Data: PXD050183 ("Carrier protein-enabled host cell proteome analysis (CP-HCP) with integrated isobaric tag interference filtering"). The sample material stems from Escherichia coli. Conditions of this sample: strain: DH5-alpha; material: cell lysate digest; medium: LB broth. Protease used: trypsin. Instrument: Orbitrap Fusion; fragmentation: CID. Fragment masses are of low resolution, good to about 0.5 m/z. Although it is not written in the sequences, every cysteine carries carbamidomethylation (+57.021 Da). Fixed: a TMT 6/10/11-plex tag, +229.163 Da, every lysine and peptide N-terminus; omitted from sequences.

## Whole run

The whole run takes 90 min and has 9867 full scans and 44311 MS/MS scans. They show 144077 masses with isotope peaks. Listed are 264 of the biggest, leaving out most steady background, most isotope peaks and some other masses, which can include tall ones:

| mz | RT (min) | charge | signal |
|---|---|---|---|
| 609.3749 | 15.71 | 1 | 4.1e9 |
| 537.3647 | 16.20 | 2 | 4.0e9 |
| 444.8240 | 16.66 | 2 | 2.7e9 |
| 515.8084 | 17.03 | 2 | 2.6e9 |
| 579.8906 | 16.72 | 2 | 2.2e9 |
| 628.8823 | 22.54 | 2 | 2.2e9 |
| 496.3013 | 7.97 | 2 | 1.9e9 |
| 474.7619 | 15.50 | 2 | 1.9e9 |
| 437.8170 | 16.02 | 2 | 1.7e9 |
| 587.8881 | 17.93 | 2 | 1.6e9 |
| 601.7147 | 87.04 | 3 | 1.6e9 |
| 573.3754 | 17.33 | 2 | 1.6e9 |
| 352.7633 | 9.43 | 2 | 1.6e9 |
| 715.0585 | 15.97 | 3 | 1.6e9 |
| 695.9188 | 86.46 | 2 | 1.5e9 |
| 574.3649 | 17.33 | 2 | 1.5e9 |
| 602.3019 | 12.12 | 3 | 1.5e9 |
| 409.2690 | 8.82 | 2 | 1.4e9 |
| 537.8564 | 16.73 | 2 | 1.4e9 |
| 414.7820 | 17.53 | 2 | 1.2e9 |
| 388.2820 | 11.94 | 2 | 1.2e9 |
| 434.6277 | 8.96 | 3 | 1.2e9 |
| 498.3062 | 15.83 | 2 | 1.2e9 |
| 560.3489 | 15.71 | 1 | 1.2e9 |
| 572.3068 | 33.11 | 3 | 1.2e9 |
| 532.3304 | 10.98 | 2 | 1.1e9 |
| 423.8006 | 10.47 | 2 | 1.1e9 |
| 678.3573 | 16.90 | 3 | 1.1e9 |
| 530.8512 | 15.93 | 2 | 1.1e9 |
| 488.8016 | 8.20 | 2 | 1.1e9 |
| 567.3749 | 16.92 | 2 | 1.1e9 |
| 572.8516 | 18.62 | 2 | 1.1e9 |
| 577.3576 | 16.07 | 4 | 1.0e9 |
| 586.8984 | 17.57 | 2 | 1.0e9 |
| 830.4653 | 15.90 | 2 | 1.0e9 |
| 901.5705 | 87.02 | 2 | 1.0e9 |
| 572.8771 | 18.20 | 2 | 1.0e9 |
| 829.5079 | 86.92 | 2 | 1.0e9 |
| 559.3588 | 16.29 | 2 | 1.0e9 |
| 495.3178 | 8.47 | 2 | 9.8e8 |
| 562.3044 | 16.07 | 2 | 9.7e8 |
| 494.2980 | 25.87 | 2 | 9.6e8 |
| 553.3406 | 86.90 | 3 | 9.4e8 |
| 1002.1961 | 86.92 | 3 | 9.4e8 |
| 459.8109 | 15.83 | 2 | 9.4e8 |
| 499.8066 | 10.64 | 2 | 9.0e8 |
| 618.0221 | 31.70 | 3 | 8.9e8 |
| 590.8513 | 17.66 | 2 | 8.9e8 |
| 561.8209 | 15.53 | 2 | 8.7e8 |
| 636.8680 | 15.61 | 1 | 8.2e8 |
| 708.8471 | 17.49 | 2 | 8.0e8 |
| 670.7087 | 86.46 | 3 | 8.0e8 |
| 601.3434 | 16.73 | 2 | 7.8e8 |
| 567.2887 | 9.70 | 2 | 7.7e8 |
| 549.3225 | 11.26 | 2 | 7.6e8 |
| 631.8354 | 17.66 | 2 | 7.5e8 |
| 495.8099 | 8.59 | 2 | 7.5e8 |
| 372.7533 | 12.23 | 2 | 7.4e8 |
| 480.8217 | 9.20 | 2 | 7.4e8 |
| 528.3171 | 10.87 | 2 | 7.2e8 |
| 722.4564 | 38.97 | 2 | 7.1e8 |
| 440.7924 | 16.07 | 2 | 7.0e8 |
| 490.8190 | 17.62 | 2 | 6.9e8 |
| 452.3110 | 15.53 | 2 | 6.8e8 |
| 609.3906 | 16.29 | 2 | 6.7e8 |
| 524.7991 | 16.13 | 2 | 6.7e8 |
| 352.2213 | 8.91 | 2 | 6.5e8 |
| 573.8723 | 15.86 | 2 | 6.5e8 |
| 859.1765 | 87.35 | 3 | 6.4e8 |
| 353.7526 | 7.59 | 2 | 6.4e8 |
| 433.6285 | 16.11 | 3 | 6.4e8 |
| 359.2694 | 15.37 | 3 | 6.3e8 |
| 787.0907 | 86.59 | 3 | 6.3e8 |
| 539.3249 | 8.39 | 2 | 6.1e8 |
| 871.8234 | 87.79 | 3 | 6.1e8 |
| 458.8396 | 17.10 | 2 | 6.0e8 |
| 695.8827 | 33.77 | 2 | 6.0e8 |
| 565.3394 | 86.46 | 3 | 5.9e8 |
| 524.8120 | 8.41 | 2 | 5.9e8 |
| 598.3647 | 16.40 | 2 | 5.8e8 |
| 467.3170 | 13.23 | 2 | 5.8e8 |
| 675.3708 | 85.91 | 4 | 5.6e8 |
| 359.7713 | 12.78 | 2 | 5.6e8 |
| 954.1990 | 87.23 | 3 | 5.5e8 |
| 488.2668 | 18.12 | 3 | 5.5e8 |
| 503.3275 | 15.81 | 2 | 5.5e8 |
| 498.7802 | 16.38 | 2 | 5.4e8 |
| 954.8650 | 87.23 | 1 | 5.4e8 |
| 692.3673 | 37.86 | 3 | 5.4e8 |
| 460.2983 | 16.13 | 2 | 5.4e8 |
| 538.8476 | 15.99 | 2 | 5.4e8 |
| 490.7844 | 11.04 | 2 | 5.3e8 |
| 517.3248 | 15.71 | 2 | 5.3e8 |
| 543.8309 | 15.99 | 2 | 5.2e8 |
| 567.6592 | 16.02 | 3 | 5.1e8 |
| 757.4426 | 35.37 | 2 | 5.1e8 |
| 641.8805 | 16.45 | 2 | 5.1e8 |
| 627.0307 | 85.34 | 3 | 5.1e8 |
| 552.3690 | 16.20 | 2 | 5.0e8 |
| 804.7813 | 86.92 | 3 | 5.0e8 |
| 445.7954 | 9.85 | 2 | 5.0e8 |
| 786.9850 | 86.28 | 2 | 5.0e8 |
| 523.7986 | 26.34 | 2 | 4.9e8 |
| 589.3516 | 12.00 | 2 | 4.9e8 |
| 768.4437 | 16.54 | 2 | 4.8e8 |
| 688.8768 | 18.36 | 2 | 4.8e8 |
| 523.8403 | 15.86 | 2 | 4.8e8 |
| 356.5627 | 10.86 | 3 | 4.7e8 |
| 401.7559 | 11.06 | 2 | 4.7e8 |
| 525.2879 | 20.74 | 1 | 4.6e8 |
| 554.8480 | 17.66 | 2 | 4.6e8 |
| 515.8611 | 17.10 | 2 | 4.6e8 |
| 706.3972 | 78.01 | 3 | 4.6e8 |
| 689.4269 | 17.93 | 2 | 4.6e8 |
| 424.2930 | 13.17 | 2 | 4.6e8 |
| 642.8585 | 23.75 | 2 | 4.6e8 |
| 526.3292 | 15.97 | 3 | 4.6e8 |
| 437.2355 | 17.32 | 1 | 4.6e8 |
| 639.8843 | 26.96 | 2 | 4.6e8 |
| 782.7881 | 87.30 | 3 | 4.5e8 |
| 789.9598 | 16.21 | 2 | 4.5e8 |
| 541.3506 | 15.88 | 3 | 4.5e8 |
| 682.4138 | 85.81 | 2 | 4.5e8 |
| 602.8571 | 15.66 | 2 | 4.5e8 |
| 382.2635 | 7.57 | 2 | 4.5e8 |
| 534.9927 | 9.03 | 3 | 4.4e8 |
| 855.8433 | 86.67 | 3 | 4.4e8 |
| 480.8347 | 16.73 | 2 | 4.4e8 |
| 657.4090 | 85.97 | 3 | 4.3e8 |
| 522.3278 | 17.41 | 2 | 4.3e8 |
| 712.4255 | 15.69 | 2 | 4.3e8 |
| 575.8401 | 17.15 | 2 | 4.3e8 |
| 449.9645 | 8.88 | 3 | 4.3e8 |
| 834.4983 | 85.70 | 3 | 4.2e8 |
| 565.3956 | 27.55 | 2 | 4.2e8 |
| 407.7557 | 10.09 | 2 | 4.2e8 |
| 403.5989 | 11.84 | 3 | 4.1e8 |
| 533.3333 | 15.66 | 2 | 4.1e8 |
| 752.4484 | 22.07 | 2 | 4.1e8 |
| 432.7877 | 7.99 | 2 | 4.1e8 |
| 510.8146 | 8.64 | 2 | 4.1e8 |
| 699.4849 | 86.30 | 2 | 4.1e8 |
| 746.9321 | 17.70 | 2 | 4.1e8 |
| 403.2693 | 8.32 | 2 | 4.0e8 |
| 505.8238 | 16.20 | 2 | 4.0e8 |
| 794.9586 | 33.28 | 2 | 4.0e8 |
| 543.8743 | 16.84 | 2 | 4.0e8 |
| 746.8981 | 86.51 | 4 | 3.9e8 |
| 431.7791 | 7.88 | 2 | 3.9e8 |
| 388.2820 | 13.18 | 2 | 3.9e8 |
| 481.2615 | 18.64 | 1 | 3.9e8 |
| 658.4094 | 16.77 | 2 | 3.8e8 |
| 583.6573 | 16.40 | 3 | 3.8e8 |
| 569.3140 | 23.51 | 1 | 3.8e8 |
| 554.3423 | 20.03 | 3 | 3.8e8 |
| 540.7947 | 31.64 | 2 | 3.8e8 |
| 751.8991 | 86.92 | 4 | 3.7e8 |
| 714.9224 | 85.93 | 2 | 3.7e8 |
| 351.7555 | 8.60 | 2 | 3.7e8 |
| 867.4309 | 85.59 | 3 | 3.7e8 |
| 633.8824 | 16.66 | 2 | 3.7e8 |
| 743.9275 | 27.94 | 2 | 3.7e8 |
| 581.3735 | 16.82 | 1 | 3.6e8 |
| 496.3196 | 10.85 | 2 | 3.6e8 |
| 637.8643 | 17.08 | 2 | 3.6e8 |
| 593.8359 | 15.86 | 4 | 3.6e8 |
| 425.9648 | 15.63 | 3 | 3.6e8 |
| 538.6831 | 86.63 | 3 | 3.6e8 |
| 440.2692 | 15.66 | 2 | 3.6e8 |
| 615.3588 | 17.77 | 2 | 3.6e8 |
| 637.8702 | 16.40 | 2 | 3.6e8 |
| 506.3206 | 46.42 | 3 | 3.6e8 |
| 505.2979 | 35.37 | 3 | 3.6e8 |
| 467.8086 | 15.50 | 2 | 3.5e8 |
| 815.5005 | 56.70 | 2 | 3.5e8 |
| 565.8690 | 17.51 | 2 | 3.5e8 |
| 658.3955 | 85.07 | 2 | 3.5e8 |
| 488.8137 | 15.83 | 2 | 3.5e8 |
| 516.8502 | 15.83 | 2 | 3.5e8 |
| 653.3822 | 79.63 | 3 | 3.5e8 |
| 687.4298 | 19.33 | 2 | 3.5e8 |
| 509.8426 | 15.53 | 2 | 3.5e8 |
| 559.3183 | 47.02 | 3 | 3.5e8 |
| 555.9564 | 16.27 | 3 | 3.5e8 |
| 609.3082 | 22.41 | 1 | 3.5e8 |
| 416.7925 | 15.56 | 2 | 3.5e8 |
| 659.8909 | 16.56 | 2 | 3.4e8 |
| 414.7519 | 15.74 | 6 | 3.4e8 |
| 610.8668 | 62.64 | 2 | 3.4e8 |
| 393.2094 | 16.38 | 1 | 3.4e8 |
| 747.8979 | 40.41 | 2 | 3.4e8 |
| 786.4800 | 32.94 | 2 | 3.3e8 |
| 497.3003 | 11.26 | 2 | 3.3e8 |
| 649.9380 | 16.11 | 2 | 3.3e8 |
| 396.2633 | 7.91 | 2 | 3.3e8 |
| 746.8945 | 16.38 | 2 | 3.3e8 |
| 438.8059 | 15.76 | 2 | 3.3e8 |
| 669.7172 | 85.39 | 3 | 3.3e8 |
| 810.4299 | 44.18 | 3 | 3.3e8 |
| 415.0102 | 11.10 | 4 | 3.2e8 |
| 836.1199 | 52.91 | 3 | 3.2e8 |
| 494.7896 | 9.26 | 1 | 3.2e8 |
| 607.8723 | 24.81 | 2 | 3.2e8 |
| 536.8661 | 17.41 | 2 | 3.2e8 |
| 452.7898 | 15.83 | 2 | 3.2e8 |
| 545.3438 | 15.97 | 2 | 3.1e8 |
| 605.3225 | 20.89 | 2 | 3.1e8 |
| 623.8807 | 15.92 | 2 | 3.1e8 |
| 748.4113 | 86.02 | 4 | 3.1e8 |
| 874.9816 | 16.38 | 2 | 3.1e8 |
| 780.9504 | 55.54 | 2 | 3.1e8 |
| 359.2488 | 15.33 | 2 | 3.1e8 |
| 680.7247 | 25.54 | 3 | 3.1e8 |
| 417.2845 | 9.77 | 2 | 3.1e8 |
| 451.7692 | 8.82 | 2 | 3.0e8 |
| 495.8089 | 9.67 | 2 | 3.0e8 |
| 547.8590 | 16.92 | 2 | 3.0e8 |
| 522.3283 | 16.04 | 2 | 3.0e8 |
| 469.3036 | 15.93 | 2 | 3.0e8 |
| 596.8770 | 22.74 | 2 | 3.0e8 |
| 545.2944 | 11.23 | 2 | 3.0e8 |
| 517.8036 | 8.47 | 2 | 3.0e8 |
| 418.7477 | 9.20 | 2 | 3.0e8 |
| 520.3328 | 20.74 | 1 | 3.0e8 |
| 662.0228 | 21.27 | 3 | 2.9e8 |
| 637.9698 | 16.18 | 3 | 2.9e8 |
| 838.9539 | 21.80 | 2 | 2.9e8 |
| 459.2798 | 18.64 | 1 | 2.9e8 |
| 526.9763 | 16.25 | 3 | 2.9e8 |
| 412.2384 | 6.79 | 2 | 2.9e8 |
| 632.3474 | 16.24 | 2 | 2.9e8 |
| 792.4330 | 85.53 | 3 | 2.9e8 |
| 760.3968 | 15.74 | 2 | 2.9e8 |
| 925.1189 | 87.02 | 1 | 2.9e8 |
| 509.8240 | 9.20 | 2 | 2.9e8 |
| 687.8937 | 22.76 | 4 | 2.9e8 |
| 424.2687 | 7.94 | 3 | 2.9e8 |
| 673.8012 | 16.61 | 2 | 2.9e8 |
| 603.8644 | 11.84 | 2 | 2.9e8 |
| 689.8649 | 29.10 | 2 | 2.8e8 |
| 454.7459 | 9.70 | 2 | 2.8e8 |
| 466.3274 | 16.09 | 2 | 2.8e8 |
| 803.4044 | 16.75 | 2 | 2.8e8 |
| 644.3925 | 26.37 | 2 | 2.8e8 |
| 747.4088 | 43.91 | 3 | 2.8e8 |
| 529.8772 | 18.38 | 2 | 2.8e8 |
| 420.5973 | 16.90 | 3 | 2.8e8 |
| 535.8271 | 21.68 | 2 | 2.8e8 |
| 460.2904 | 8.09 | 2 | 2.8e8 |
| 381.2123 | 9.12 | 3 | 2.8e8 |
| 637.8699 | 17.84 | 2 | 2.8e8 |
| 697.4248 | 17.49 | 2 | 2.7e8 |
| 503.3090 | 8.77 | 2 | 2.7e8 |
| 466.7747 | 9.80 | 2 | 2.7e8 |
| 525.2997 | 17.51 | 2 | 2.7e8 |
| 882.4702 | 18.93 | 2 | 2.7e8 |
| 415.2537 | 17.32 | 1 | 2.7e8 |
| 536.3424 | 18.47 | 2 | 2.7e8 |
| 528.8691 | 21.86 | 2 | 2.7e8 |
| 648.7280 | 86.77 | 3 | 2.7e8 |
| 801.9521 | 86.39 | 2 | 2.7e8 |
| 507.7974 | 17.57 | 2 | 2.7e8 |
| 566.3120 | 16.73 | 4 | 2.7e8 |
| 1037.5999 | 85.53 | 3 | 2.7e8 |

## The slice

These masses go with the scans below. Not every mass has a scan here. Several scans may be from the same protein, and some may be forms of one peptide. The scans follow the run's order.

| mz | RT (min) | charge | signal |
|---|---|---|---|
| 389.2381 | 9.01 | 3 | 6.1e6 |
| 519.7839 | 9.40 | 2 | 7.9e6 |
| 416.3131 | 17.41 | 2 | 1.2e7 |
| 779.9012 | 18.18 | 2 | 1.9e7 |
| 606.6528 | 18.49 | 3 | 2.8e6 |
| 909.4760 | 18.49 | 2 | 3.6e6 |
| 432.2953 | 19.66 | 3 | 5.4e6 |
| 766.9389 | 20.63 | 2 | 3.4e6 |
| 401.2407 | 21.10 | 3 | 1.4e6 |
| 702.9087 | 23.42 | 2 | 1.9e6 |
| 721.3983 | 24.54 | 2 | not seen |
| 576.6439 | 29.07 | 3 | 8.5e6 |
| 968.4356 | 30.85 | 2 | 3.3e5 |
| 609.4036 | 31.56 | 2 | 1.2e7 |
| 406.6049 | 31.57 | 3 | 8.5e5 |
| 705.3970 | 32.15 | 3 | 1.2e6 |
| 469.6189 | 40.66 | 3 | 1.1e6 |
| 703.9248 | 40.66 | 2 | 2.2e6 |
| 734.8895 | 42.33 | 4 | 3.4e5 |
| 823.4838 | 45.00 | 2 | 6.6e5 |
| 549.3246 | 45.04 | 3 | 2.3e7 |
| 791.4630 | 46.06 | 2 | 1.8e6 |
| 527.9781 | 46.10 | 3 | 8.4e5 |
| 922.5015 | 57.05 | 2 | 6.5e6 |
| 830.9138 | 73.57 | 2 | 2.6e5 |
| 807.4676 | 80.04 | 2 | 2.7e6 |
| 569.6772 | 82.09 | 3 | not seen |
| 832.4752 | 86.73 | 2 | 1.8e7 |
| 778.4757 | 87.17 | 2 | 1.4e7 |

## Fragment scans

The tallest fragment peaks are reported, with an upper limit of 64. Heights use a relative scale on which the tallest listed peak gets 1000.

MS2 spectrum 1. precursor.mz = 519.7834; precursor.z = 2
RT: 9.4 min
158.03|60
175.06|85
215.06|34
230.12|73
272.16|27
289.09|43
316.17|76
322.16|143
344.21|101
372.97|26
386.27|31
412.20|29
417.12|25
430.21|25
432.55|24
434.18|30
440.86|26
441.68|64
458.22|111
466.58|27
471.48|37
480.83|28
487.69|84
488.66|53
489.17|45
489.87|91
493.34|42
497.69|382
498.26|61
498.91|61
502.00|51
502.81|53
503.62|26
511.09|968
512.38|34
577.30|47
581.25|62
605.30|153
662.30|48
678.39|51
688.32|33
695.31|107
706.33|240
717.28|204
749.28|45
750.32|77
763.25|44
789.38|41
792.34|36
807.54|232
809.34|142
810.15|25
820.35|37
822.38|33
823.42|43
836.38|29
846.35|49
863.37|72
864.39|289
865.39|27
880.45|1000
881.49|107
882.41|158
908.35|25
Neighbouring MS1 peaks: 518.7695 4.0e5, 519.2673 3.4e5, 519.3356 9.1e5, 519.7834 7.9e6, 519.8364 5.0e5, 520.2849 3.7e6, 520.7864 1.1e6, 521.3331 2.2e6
Top hit: NNFTTGR
Confidence: 99%
Source protein: CTP synthase (pyrG, P0A7E7)
Assignments:
* 175.06 = y1
* 434.18 = y4
* 581.25 = y5
* 695.31 = y6
* 344.21 = b1
* 458.22 = b2
* 605.30 = b3
* 706.33 = b4
* 807.54 = b5
* 864.39 = b6
* 158.03 = y1-17
* 215.06 = y2-17
* 688.32 = b4-18
* 789.38 = b5-18
* 846.35 = b6-18
* 430.21 = a2
* 577.30 = a3
* 836.38 = a6
* 511.09 = parent-18^2+
* 865.39 = b6 iso1

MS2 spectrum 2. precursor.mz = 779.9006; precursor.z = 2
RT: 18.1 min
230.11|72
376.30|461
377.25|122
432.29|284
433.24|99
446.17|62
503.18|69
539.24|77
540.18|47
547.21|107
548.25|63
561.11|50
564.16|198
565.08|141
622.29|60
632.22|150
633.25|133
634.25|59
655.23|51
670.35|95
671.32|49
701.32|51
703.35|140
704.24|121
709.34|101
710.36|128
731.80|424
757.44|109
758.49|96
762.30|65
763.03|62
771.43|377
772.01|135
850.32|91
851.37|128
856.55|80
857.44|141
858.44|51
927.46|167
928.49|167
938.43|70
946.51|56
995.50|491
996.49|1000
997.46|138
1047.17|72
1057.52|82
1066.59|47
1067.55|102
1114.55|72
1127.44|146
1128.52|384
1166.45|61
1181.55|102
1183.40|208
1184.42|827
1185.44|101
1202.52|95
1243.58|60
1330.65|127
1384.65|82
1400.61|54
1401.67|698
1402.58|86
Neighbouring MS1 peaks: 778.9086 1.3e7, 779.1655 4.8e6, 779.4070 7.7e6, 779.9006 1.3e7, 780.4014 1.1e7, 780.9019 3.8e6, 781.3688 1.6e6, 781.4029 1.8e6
Top hit: SDAEAFSMDK
Confidence: 99%
Source protein: Magnesium and cobalt efflux protein CorC (corC, P0AE80)
Assignments:
* 376.30 = y1
* 622.29 = y3
* 709.34 = y4
* 856.55 = y5
* 927.46 = y6
* 1127.44 = y8
* 564.16 = y8^2+
* 432.29 = b2
* 503.18 = b3
* 632.22 = b4
* 703.35 = b5
* 850.32 = b6
* 1183.40 = b9
* 1166.45 = b9-17
* 377.25 = y1 iso1
* 433.24 = b2 iso1

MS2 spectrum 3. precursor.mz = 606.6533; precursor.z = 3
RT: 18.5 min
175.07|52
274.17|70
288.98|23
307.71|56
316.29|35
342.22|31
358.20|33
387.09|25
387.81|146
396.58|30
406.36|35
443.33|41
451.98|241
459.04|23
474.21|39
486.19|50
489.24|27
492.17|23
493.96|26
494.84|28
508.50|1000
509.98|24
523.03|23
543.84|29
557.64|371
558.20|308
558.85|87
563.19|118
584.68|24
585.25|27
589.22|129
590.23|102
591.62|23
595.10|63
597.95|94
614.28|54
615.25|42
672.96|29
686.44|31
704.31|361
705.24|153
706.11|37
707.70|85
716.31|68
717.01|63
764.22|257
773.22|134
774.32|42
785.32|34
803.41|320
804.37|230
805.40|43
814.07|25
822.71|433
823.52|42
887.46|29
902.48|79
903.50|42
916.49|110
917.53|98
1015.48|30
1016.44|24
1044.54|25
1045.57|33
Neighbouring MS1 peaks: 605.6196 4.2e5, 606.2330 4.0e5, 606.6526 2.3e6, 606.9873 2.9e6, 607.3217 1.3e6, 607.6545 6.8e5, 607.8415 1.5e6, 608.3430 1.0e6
Top hit: GAQQCQLVDDSLVR
Confidence: 99%
Source protein: CTP synthase (pyrG, P0A7E7)
Assignments:
* 175.07 = y1
* 274.17 = y2
* 474.21 = y4
* 589.22 = y5
* 704.31 = y6
* 803.41 = y7
* 916.49 = y8
* 1044.54 = y9
* 358.20 = b2
* 486.19 = b3
* 614.28 = b4
* 387.81 = b5^2+
* 902.48 = b6
* 451.98 = b6^2+
* 1015.48 = b7
* 508.50 = b7^2+
* 557.64 = b8^2+
* 672.96 = b10^2+
* 716.31 = b11^2+
* 773.22 = b12^2+
* 822.71 = b13^2+
* 705.24 = y6 iso1
* 903.50 = b6 iso1
* 1016.44 = b7 iso1

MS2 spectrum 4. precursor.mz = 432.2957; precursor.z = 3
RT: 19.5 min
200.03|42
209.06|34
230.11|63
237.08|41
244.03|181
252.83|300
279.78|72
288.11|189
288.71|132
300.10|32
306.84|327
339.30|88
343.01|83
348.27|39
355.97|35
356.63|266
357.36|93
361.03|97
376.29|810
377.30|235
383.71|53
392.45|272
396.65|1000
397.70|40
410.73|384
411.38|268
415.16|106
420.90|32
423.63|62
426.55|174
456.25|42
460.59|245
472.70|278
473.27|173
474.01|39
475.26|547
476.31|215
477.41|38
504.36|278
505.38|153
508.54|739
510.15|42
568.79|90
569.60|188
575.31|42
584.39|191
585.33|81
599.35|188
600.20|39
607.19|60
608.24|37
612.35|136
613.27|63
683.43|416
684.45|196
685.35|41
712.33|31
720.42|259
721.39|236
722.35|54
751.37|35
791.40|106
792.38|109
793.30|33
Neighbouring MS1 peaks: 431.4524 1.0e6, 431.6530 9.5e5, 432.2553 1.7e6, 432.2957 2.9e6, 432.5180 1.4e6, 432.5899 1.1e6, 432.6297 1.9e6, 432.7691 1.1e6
Top hit: IIQVHVK
Confidence: 99%
Source protein: Magnesium and cobalt efflux protein CorC (corC, P0AE80)
Assignments:
* 376.29 = y1
* 475.26 = y2
* 612.35 = y3
* 306.84 = y3^2+
* 356.63 = y4^2+
* 456.25 = b2
* 584.39 = b3
* 683.43 = b4
* 410.73 = b5^2+
* 460.59 = b6^2+
* 426.55 = parent-18^3+
* 377.30 = y1 iso1
* 476.31 = y2 iso1
* 585.33 = b3 iso1
* 613.27 = y3 iso1
* 684.45 = b4 iso1

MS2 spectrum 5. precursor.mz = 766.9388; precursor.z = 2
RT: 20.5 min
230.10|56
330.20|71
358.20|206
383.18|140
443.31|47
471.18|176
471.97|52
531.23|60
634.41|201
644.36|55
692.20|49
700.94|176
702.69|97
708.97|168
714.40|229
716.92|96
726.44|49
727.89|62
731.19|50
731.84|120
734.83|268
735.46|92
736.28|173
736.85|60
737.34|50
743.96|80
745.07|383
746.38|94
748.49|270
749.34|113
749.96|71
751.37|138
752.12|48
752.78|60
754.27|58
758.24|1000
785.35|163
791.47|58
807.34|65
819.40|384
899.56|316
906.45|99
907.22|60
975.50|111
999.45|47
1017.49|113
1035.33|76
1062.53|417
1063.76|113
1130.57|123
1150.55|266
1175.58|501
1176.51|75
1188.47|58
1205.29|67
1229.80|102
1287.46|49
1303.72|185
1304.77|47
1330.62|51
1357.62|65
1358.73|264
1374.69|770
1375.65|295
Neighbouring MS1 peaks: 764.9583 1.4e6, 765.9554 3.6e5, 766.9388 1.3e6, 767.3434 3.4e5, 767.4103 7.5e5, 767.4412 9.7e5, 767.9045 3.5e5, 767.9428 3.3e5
Top hit: QLYNAPTIVER
Confidence: 99%
Source protein: CTP synthase (pyrG, P0A7E7)
Assignments:
* 714.40 = y6
* 785.35 = y7
* 899.56 = y8
* 1062.53 = y9
* 1175.58 = y10
* 358.20 = b1
* 471.18 = b2
* 634.41 = b3
* 748.49 = b4
* 819.40 = b5
* 1017.49 = b7
* 1130.57 = b8
* 1229.80 = b9
* 1358.73 = b10
* 999.45 = b7-18
* 330.20 = a1
* 443.31 = a2
* 791.47 = a5
* 758.24 = parent-18^2+
* 749.34 = b4 iso1
* 1176.51 = y10 iso1

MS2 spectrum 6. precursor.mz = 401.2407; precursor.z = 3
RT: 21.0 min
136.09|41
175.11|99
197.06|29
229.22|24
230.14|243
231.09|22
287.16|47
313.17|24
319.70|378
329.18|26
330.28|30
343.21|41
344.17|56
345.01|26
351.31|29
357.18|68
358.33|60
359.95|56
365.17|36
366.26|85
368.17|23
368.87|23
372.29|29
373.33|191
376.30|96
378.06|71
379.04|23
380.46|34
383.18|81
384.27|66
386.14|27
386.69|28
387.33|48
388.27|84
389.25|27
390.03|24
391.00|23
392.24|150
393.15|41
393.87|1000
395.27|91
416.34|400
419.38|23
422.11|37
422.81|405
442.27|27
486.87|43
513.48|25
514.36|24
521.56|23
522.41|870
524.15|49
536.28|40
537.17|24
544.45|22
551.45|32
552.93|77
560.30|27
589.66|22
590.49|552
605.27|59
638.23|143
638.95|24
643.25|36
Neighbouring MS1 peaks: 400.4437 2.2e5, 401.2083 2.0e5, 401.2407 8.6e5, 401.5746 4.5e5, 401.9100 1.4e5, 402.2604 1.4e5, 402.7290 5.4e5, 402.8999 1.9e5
Top hit: unassigned

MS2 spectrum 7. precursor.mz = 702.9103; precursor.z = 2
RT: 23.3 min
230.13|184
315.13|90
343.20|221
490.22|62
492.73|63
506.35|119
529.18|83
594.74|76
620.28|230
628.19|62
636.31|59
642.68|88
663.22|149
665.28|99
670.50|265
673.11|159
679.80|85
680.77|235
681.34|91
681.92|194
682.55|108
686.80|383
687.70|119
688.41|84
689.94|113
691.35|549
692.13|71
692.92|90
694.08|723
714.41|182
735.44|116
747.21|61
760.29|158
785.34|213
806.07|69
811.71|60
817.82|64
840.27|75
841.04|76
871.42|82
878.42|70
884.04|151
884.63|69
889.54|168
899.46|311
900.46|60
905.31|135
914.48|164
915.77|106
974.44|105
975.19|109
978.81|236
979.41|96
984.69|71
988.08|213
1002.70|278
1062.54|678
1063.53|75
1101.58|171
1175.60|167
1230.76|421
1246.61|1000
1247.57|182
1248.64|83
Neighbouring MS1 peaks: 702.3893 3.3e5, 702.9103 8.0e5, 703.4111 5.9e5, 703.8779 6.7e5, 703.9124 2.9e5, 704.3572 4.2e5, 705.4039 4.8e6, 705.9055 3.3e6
Compared with scan 5, this peptide measures about 128.06 Da lighter. Shared peaks include scan 5's y6, y7, y8 and y9. Shifted by that mass: that scan's b2 to 343.20 (b1 here), b3 to 506.35 (b2 here), b4 to 620.28 (b3 here), b5 to 691.35 (b4 here), b7 to 889.54 (b6 here).
Top hit: LYNAPTIVER
Confidence: 99%
Source protein: CTP synthase (pyrG, P0A7E7)
Assignments:
* 714.41 = y6
* 785.34 = y7
* 899.46 = y8
* 1062.54 = y9
* 343.20 = b1
* 506.35 = b2
* 620.28 = b3
* 691.35 = b4
* 889.54 = b6
* 1101.58 = b8
* 1230.76 = b9
* 871.42 = b6-18
* 315.13 = a1
* 694.08 = parent-18^2+
* 900.46 = y8 iso1
* 1063.53 = y9 iso1

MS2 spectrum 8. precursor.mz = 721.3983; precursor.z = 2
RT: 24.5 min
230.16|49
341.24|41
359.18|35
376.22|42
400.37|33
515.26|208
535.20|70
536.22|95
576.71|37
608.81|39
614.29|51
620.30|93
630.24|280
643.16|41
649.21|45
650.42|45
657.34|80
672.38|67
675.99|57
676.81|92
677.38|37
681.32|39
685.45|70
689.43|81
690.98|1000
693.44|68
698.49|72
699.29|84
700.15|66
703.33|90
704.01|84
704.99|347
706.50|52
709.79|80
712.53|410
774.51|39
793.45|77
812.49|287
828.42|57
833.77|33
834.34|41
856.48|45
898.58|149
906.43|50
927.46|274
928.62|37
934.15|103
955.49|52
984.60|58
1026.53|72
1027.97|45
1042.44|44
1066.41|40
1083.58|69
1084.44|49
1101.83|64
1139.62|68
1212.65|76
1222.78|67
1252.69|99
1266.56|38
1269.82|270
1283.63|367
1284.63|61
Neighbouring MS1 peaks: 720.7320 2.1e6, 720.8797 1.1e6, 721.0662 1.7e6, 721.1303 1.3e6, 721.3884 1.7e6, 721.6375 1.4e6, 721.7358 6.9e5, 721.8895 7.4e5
Top hit: GLDDYICK
Confidence: 99%
Source protein: CTP synthase (pyrG, P0A7E7)
Assignments:
* 376.22 = y1
* 536.22 = y2
* 649.21 = y3
* 812.49 = y4
* 927.46 = y5
* 1042.44 = y6
* 400.37 = b2
* 515.26 = b3
* 630.24 = b4
* 793.45 = b5
* 906.43 = b6
* 1066.41 = b7
* 359.18 = y1-17
* 712.53 = parent-18^2+
* 928.62 = y5 iso1

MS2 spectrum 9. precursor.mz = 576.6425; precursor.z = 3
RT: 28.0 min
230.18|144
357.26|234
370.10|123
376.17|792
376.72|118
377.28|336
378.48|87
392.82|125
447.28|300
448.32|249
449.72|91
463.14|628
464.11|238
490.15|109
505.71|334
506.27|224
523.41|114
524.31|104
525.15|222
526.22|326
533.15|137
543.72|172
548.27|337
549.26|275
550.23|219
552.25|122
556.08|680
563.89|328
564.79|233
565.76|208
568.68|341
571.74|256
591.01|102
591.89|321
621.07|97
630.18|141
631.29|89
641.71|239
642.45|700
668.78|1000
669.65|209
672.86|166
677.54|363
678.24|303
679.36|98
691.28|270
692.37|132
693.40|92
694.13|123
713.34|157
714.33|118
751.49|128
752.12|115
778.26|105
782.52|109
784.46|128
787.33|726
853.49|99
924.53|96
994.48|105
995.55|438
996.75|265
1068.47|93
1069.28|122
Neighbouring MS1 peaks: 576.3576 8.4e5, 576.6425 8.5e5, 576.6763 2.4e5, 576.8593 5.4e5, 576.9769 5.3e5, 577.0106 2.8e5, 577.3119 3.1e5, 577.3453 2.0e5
Top hit: no peptide assigned

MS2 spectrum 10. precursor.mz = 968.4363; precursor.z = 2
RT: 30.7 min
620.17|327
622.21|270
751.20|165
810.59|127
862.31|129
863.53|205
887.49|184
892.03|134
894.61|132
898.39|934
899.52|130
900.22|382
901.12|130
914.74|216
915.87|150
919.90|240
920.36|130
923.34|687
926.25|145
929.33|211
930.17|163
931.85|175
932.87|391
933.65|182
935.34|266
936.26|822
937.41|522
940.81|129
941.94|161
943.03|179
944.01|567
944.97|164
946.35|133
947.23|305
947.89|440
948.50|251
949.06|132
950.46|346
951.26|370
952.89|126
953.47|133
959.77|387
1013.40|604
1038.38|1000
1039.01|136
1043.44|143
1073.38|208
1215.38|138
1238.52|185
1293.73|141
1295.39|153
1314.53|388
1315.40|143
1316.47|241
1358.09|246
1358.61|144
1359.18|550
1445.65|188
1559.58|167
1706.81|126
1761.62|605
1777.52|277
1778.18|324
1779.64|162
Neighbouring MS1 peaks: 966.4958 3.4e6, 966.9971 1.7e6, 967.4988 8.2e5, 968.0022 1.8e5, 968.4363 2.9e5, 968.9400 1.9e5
Top hit: FNETSDDFEFNADR
Confidence: 99%
Source protein: Exu regulon transcriptional regulator (exuR, P0ACL3)
Assignments:
* 622.21 = y5
* 751.20 = y6
* 898.39 = y7
* 1013.40 = y8
* 1215.38 = y10
* 1316.47 = y11
* 1445.65 = y12
* 1559.58 = y13
* 620.17 = b3
* 923.34 = b6
* 1038.38 = b7
* 1314.53 = b9
* 1761.62 = b13
* 959.77 = parent-18^2+
* 899.52 = y7 iso1
* 1315.40 = b9 iso1

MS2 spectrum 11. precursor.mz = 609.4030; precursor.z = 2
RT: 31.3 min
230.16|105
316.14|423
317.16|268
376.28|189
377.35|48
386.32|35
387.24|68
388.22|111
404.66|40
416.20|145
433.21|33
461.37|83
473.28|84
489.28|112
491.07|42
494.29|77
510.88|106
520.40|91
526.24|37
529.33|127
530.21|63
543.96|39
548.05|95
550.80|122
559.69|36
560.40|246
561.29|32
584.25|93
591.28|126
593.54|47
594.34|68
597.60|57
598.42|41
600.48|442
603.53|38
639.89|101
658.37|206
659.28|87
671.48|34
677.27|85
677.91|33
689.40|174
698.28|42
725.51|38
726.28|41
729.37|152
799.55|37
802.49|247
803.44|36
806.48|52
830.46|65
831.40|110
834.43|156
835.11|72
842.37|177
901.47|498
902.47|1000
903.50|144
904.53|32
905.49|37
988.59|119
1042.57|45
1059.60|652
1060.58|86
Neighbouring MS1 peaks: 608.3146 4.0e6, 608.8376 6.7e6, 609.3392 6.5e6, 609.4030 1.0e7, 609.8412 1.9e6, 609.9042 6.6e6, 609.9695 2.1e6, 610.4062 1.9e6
Top hit: SVIEALK
Confidence: 99%
Source protein: CTP synthase (pyrG, P0A7E7)
Assignments:
* 376.28 = y1
* 489.28 = y2
* 560.40 = y3
* 689.40 = y4
* 802.49 = y5
* 901.47 = y6
* 317.16 = b1
* 416.20 = b2
* 529.33 = b3
* 658.37 = b4
* 729.37 = b5
* 842.37 = b6
* 671.48 = y4-18
* 388.22 = a2
* 600.48 = parent-18^2+
* 377.35 = y1 iso1
* 561.29 = y3 iso1
* 659.28 = b4 iso1
* 803.44 = y5 iso1

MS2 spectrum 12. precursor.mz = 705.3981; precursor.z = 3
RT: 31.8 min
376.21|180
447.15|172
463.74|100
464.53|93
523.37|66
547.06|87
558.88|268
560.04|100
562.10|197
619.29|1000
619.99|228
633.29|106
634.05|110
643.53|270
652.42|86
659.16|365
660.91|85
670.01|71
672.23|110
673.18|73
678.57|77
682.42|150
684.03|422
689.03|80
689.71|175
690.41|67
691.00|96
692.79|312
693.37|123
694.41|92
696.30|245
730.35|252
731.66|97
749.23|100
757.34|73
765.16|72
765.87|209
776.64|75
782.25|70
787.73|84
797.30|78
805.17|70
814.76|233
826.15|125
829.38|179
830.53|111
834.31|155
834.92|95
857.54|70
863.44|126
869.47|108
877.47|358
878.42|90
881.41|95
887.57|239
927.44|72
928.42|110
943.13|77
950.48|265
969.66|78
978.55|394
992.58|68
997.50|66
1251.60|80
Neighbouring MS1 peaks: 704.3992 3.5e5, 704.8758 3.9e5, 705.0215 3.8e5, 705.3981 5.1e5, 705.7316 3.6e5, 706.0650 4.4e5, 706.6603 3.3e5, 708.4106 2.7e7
Top hit: RTDLNPPVDFPADAK
Confidence: 99%
Source protein: UDP-3-O-acyl-N-acetylglucosamine deacetylase (lpxC, P0A727)
Assignments:
* 376.21 = y1
* 447.15 = y2
* 633.29 = y4
* 730.35 = y5
* 877.47 = y6
* 992.58 = y7
* 643.53 = y10^2+
* 757.34 = y12^2+
* 829.38 = b5
* 463.74 = b6^2+
* 619.29 = b9^2+
* 692.79 = b10^2+
* 834.31 = b13^2+
* 684.03 = b10-18^2+
* 562.10 = b8^2+ or y3
* 830.53 = b5 iso1
* 878.42 = y6 iso1

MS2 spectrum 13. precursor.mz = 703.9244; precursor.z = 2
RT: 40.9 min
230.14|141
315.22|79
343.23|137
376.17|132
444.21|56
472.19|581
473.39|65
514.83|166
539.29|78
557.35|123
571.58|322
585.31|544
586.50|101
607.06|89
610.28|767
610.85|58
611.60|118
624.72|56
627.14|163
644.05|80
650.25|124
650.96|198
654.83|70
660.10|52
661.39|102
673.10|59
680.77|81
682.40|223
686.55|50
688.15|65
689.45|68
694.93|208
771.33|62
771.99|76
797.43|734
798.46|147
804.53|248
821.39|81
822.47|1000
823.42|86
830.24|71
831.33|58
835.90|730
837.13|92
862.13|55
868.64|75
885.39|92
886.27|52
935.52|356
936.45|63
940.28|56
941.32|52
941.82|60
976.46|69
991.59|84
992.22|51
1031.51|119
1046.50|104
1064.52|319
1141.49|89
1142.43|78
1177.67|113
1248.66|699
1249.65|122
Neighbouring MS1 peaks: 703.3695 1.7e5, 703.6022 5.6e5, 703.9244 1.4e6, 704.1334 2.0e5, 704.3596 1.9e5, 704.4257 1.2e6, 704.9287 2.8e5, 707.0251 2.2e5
Top hit: IELPDAYK
Confidence: 99%
Source protein: CTP synthase (pyrG, P0A7E7)
Assignments:
* 376.17 = y1
* 539.29 = y2
* 610.28 = y3
* 822.47 = y5
* 935.52 = y6
* 1064.52 = y7
* 343.23 = b1
* 472.19 = b2
* 585.31 = b3
* 682.40 = b4
* 797.43 = b5
* 868.64 = b6
* 1031.51 = b7
* 1046.50 = y7-18
* 315.22 = a1
* 444.21 = a2
* 557.35 = a3
* 694.93 = parent-18^2+
* 473.39 = b2 iso1
* 586.50 = b3 iso1
* 798.46 = b5 iso1
* 823.42 = y5 iso1
* 936.45 = y6 iso1

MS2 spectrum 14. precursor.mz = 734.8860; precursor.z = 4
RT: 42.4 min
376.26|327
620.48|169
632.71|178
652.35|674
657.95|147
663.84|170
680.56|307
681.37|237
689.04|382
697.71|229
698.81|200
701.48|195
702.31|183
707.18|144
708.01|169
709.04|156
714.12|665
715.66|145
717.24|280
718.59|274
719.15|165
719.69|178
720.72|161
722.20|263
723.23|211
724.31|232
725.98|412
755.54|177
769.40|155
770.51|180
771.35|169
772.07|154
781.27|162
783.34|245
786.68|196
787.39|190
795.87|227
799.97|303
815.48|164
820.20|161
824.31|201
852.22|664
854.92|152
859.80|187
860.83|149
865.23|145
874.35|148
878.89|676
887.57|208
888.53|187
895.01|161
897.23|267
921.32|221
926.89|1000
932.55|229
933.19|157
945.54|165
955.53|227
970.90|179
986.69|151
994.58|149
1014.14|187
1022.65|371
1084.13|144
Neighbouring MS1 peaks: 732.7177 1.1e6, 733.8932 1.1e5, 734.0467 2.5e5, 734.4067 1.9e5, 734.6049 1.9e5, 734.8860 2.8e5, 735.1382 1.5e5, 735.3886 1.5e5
Top hit: none found

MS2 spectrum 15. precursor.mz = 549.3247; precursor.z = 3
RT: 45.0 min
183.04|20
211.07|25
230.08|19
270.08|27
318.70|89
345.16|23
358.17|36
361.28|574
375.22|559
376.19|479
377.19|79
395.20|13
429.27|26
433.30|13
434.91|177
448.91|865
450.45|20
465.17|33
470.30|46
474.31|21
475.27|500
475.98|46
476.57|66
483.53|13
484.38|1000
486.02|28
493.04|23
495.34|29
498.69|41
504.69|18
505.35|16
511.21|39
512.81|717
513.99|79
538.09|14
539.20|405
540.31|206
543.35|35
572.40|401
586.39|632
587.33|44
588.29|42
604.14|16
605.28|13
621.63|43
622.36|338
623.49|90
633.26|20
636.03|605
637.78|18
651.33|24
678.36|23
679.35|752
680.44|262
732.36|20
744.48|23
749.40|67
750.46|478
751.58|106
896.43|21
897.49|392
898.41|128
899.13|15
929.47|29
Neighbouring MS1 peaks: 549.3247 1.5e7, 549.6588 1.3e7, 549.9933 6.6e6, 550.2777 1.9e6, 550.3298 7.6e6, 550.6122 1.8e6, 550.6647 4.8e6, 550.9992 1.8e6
Top hit: DGHPLFAGFVK
Confidence: 99%
Source protein: CTP synthase (pyrG, P0A7E7)
Assignments:
* 475.27 = y2
* 622.36 = y3
* 679.35 = y4
* 750.46 = y5
* 897.49 = y6
* 651.33 = y10^2+
* 434.91 = y10^3+
* 345.16 = b1
* 539.20 = b3
* 270.08 = b3^2+
* 318.70 = b4^2+
* 749.40 = b5
* 375.22 = b5^2+
* 896.43 = b6
* 448.91 = b6^2+
* 484.38 = b7^2+
* 512.81 = b8^2+
* 586.39 = b9^2+
* 636.03 = b10^2+
* 358.17 = y1-18
* 511.21 = a3
* 623.49 = y3 iso1
* 680.44 = y4 iso1
* 751.58 = y5 iso1
* 898.41 = y6 iso1

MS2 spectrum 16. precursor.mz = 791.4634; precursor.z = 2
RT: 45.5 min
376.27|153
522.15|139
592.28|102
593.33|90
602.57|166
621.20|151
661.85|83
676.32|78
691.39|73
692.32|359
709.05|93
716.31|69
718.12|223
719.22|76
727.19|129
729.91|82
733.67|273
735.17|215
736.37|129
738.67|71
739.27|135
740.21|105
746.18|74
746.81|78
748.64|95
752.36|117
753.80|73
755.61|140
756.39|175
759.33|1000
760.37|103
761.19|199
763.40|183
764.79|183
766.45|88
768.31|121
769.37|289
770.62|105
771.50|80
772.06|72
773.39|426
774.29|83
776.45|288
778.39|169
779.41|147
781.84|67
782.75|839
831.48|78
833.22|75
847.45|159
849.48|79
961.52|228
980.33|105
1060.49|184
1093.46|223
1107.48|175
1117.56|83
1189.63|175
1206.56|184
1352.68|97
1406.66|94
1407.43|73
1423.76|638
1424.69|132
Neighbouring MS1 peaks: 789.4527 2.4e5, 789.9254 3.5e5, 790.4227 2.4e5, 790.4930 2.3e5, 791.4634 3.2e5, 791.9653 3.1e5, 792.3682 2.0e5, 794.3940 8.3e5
Top hit: YEVNNMLLK
Confidence: 99%
Source protein: CTP synthase (pyrG, P0A7E7)
Assignments:
* 376.27 = y1
* 602.57 = y3
* 847.45 = y5
* 961.52 = y6
* 1060.49 = y7
* 1189.63 = y8
* 522.15 = b2
* 621.20 = b3
* 735.17 = b4
* 849.48 = b5
* 980.33 = b6
* 1093.46 = b7
* 1206.56 = b8
* 716.31 = y4-17
* 831.48 = b5-18
* 782.75 = parent-18^2+

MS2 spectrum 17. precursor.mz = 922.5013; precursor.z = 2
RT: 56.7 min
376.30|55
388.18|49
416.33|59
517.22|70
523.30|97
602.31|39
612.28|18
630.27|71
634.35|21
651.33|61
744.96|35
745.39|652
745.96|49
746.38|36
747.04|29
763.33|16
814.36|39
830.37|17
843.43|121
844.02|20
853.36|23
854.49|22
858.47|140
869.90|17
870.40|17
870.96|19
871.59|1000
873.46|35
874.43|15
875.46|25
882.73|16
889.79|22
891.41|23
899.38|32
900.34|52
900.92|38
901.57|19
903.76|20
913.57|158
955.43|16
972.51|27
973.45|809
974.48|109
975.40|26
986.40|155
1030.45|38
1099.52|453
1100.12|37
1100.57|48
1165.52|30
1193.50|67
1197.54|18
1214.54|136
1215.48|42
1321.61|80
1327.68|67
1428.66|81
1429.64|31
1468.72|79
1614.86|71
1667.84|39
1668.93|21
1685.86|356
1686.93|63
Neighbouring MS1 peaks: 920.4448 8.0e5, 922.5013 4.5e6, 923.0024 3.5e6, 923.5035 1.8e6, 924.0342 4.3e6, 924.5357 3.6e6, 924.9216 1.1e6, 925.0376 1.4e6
Top hit: GETIDIDGYQFK
Confidence: 99%
Source protein: Magnesium and cobalt efflux protein CorC (corC, P0AE80)
Assignments:
* 376.30 = y1
* 523.30 = y2
* 651.33 = y3
* 814.36 = y4
* 871.59 = y5
* 986.40 = y6
* 1099.52 = y7
* 1214.54 = y8
* 1327.68 = y9
* 1428.66 = y10
* 416.33 = b2
* 517.22 = b3
* 630.27 = b4
* 745.39 = b5
* 858.47 = b6
* 973.45 = b7
* 1030.45 = b8
* 1193.50 = b9
* 1321.61 = b10
* 1468.72 = b11
* 634.35 = y3-17
* 853.36 = y5-18
* 1197.54 = y8-17
* 612.28 = b4-18
* 955.43 = b7-18
* 388.18 = a2
* 602.31 = a4
* 1165.52 = a9
* 913.57 = parent-18^2+
* 974.48 = b7 iso1
* 1215.48 = y8 iso1
* 1429.64 = y10 iso1

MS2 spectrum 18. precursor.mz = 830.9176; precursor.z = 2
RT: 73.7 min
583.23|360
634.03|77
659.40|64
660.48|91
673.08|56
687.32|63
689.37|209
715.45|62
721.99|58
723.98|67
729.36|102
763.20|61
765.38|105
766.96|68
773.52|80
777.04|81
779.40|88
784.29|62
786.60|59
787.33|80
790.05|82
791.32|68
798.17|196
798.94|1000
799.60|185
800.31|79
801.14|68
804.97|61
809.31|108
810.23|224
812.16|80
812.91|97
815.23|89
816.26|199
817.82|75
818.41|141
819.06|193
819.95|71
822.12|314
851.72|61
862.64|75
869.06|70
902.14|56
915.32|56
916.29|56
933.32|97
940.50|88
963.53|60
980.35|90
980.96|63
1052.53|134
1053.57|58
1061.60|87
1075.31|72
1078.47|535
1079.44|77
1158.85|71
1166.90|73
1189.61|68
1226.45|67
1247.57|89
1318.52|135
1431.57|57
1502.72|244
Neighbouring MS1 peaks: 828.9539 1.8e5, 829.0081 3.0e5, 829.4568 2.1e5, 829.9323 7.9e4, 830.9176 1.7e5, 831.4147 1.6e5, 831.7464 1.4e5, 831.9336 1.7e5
Top hit: IEQESFDFFNR
Confidence: 99%
Source protein: Thymidylate kinase (tmk, Q8X8H6)
Assignments:
* 583.23 = y4
* 1189.61 = y9
* 1318.52 = y10
* 729.36 = b4
* 816.26 = b5
* 963.53 = b6
* 1078.47 = b7
* 915.32 = y7-17
* 1061.60 = y8 or b7-17
* 822.12 = parent-18^2+
* 1079.44 = b7 iso1

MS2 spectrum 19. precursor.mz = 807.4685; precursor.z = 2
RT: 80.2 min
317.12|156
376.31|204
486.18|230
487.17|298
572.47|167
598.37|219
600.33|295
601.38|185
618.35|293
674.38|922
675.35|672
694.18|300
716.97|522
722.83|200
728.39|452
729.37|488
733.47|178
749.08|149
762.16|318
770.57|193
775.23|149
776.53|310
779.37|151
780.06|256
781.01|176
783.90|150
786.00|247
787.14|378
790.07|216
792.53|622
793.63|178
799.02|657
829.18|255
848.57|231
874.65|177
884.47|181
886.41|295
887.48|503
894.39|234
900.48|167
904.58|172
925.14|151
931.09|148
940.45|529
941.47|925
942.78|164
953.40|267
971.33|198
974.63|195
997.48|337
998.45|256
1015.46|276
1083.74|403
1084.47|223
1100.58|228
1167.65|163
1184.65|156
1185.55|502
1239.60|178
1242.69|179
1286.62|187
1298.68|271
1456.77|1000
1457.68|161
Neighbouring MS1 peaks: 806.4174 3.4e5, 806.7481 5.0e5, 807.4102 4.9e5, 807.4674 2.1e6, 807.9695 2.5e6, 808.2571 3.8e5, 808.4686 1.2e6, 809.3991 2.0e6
Top hit: SIGIQPDILICR
Confidence: 98%
Source protein: CTP synthase (pyrG, P0A7E7)
Assignments:
* 674.38 = y5
* 886.41 = y7
* 1184.65 = y10
* 317.12 = b1
* 487.17 = b3
* 600.33 = b4
* 728.39 = b5
* 940.45 = b7
* 997.48 = y8-17
* 998.45 = y8-17 iso1

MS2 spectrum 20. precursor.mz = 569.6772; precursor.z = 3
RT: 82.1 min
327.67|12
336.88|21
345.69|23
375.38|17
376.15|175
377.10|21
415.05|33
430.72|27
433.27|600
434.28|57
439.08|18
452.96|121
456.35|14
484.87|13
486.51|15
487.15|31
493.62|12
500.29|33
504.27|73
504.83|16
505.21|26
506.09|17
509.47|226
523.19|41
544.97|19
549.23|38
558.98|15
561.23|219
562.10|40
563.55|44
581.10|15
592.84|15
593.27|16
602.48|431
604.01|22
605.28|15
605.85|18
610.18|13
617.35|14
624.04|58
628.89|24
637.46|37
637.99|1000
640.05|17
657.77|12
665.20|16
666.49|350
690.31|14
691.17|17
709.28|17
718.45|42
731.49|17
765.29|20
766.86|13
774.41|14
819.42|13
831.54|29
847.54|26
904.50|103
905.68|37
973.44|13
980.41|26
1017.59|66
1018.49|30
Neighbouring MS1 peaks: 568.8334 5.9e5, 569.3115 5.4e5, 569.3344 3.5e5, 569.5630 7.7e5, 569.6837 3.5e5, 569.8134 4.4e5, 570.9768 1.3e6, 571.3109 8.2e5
Top hit: YIVIEGLEGAGK
Confidence: 99%
Source protein: Thymidylate kinase (tmk, Q8X8H6)
Assignments:
* 376.15 = y1
* 433.27 = y2
* 504.27 = y3
* 561.23 = y4
* 345.69 = y5^2+
* 430.72 = y7^2+
* 718.45 = b4
* 847.54 = b5
* 904.50 = b6
* 452.96 = b6^2+
* 1017.59 = b7
* 509.47 = b7^2+
* 602.48 = b9^2+
* 637.99 = b10^2+
* 666.49 = b11^2+
* 500.29 = b7-18^2+
* 628.89 = b10-18^2+
* 377.10 = y1 iso1
* 434.28 = y2 iso1
* 562.10 = y4 iso1
* 905.68 = b6 iso1
* 1018.49 = b7 iso1

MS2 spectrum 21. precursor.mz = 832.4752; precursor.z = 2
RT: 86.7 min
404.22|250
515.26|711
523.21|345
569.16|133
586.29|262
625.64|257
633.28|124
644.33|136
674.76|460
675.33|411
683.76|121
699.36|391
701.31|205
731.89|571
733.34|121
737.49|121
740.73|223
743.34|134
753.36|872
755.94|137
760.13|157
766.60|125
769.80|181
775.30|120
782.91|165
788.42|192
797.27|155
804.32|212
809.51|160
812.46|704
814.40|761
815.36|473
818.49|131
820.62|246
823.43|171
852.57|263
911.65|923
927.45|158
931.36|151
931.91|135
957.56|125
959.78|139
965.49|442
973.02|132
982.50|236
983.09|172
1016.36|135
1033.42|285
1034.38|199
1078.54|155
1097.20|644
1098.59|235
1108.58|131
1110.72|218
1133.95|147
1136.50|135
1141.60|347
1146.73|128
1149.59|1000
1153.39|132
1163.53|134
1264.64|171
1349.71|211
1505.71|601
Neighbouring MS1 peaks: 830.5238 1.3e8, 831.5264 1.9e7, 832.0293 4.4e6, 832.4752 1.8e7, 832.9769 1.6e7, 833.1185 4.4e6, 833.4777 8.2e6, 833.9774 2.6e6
Top hit: GLDAILVPGGFGYR
Confidence: 90%
Source protein: CTP synthase (pyrG, P0A7E7)
Assignments:
* 753.36 = y7
* 965.49 = y9
* 1078.54 = y10
* 1149.59 = y11
* 1264.64 = y12
* 515.26 = b3
* 586.29 = b4
* 699.36 = b5
* 812.46 = b6
* 911.65 = b7
* 823.43 = parent-18^2+

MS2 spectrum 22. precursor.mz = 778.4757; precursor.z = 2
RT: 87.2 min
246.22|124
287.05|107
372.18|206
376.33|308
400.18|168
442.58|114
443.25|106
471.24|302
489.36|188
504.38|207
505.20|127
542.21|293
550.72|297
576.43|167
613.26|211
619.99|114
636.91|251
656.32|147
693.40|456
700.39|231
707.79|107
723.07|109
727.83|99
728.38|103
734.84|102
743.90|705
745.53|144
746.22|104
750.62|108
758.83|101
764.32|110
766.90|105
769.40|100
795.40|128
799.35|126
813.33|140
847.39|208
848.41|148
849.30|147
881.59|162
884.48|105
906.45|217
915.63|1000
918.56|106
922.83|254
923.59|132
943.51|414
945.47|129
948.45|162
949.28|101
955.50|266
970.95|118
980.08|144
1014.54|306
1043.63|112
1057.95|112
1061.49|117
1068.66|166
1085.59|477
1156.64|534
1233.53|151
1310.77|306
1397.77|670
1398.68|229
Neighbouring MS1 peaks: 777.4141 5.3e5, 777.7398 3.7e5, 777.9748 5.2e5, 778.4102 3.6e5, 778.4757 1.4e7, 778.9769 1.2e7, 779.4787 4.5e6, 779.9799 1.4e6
Top hit: GIAAASLAAILEAR
Confidence: 99%
Source protein: CTP synthase (pyrG, P0A7E7)
Assignments:
* 246.22 = y2
* 943.51 = y9
* 1014.54 = y10
* 1085.59 = y11
* 1156.64 = y12
* 287.05 = b1
* 400.18 = b2
* 471.24 = b3
* 542.21 = b4
* 613.26 = b5
* 700.39 = b6
* 813.33 = b7
* 884.48 = b8
* 955.50 = b9
* 1068.66 = b10
* 1310.77 = b12
* 795.40 = b7-18
* 443.25 = a3
* 372.18 = a2 or y7^2+
* 769.40 = parent-18^2+

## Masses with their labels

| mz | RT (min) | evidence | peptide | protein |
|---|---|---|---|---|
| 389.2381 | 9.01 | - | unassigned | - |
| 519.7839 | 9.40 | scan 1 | NNFTTGR | pyrG |
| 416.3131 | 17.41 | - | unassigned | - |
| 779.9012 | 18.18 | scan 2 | SDAEAFSMDK | corC |
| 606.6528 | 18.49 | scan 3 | GAQQCQLVDDSLVR | pyrG |
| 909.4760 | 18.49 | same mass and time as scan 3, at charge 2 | GAQQCQLVDDSLVR | pyrG |
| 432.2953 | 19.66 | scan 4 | IIQVHVK | corC |
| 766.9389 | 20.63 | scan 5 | QLYNAPTIVER | pyrG |
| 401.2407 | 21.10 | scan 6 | unassigned | - |
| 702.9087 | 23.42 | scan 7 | LYNAPTIVER | pyrG |
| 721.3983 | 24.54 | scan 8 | GLDDYICK | pyrG |
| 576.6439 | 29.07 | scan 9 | unassigned | - |
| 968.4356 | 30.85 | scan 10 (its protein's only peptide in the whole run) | FNETSDDFEFNADR | exuR (rests on one peptide) |
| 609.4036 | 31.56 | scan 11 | SVIEALK | pyrG |
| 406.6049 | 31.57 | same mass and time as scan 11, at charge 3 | SVIEALK | pyrG |
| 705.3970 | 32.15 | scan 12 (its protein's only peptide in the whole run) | RTDLNPPVDFPADAK | lpxC (rests on one peptide) |
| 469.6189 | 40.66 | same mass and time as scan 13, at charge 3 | IELPDAYK | pyrG |
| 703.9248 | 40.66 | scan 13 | IELPDAYK | pyrG |
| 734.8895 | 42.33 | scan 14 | unassigned | - |
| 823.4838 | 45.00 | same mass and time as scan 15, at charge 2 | DGHPLFAGFVK | pyrG |
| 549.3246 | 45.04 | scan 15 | DGHPLFAGFVK | pyrG |
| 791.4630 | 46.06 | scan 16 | YEVNNMLLK | pyrG |
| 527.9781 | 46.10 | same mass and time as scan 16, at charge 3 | YEVNNMLLK | pyrG |
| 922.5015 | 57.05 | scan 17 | GETIDIDGYQFK | corC |
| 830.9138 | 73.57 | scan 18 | IEQESFDFFNR | tmk |
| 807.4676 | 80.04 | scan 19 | SIGIQPDILICR | pyrG |
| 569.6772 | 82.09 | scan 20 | YIVIEGLEGAGK | tmk |
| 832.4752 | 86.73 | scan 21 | GLDAILVPGGFGYR | pyrG |
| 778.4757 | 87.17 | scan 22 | GIAAASLAAILEAR | pyrG |

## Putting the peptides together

- Scans 1, 3, 5, 7, 8, 11, 13, 15, 16, 19, 21 and 22: 12 peptides of CTP synthase (pyrG, P0A7E7). These scans cover residues 19-32, 88-94, 200-211, 255-262, 299-313, 343-356, 442-466, 471-479 and 524-534 of its 545 residues.
- Scans 2, 4 and 17: 3 peptides of Magnesium and cobalt efflux protein CorC (corC, P0AE80). These scans cover residues 128-137, 254-265 and 274-280 of its 292 residues.
- Scans 18 and 20: 2 peptides of Thymidylate kinase (tmk, Q8X8H6). These scans cover residues 5-16 and 159-169 of its 213 residues.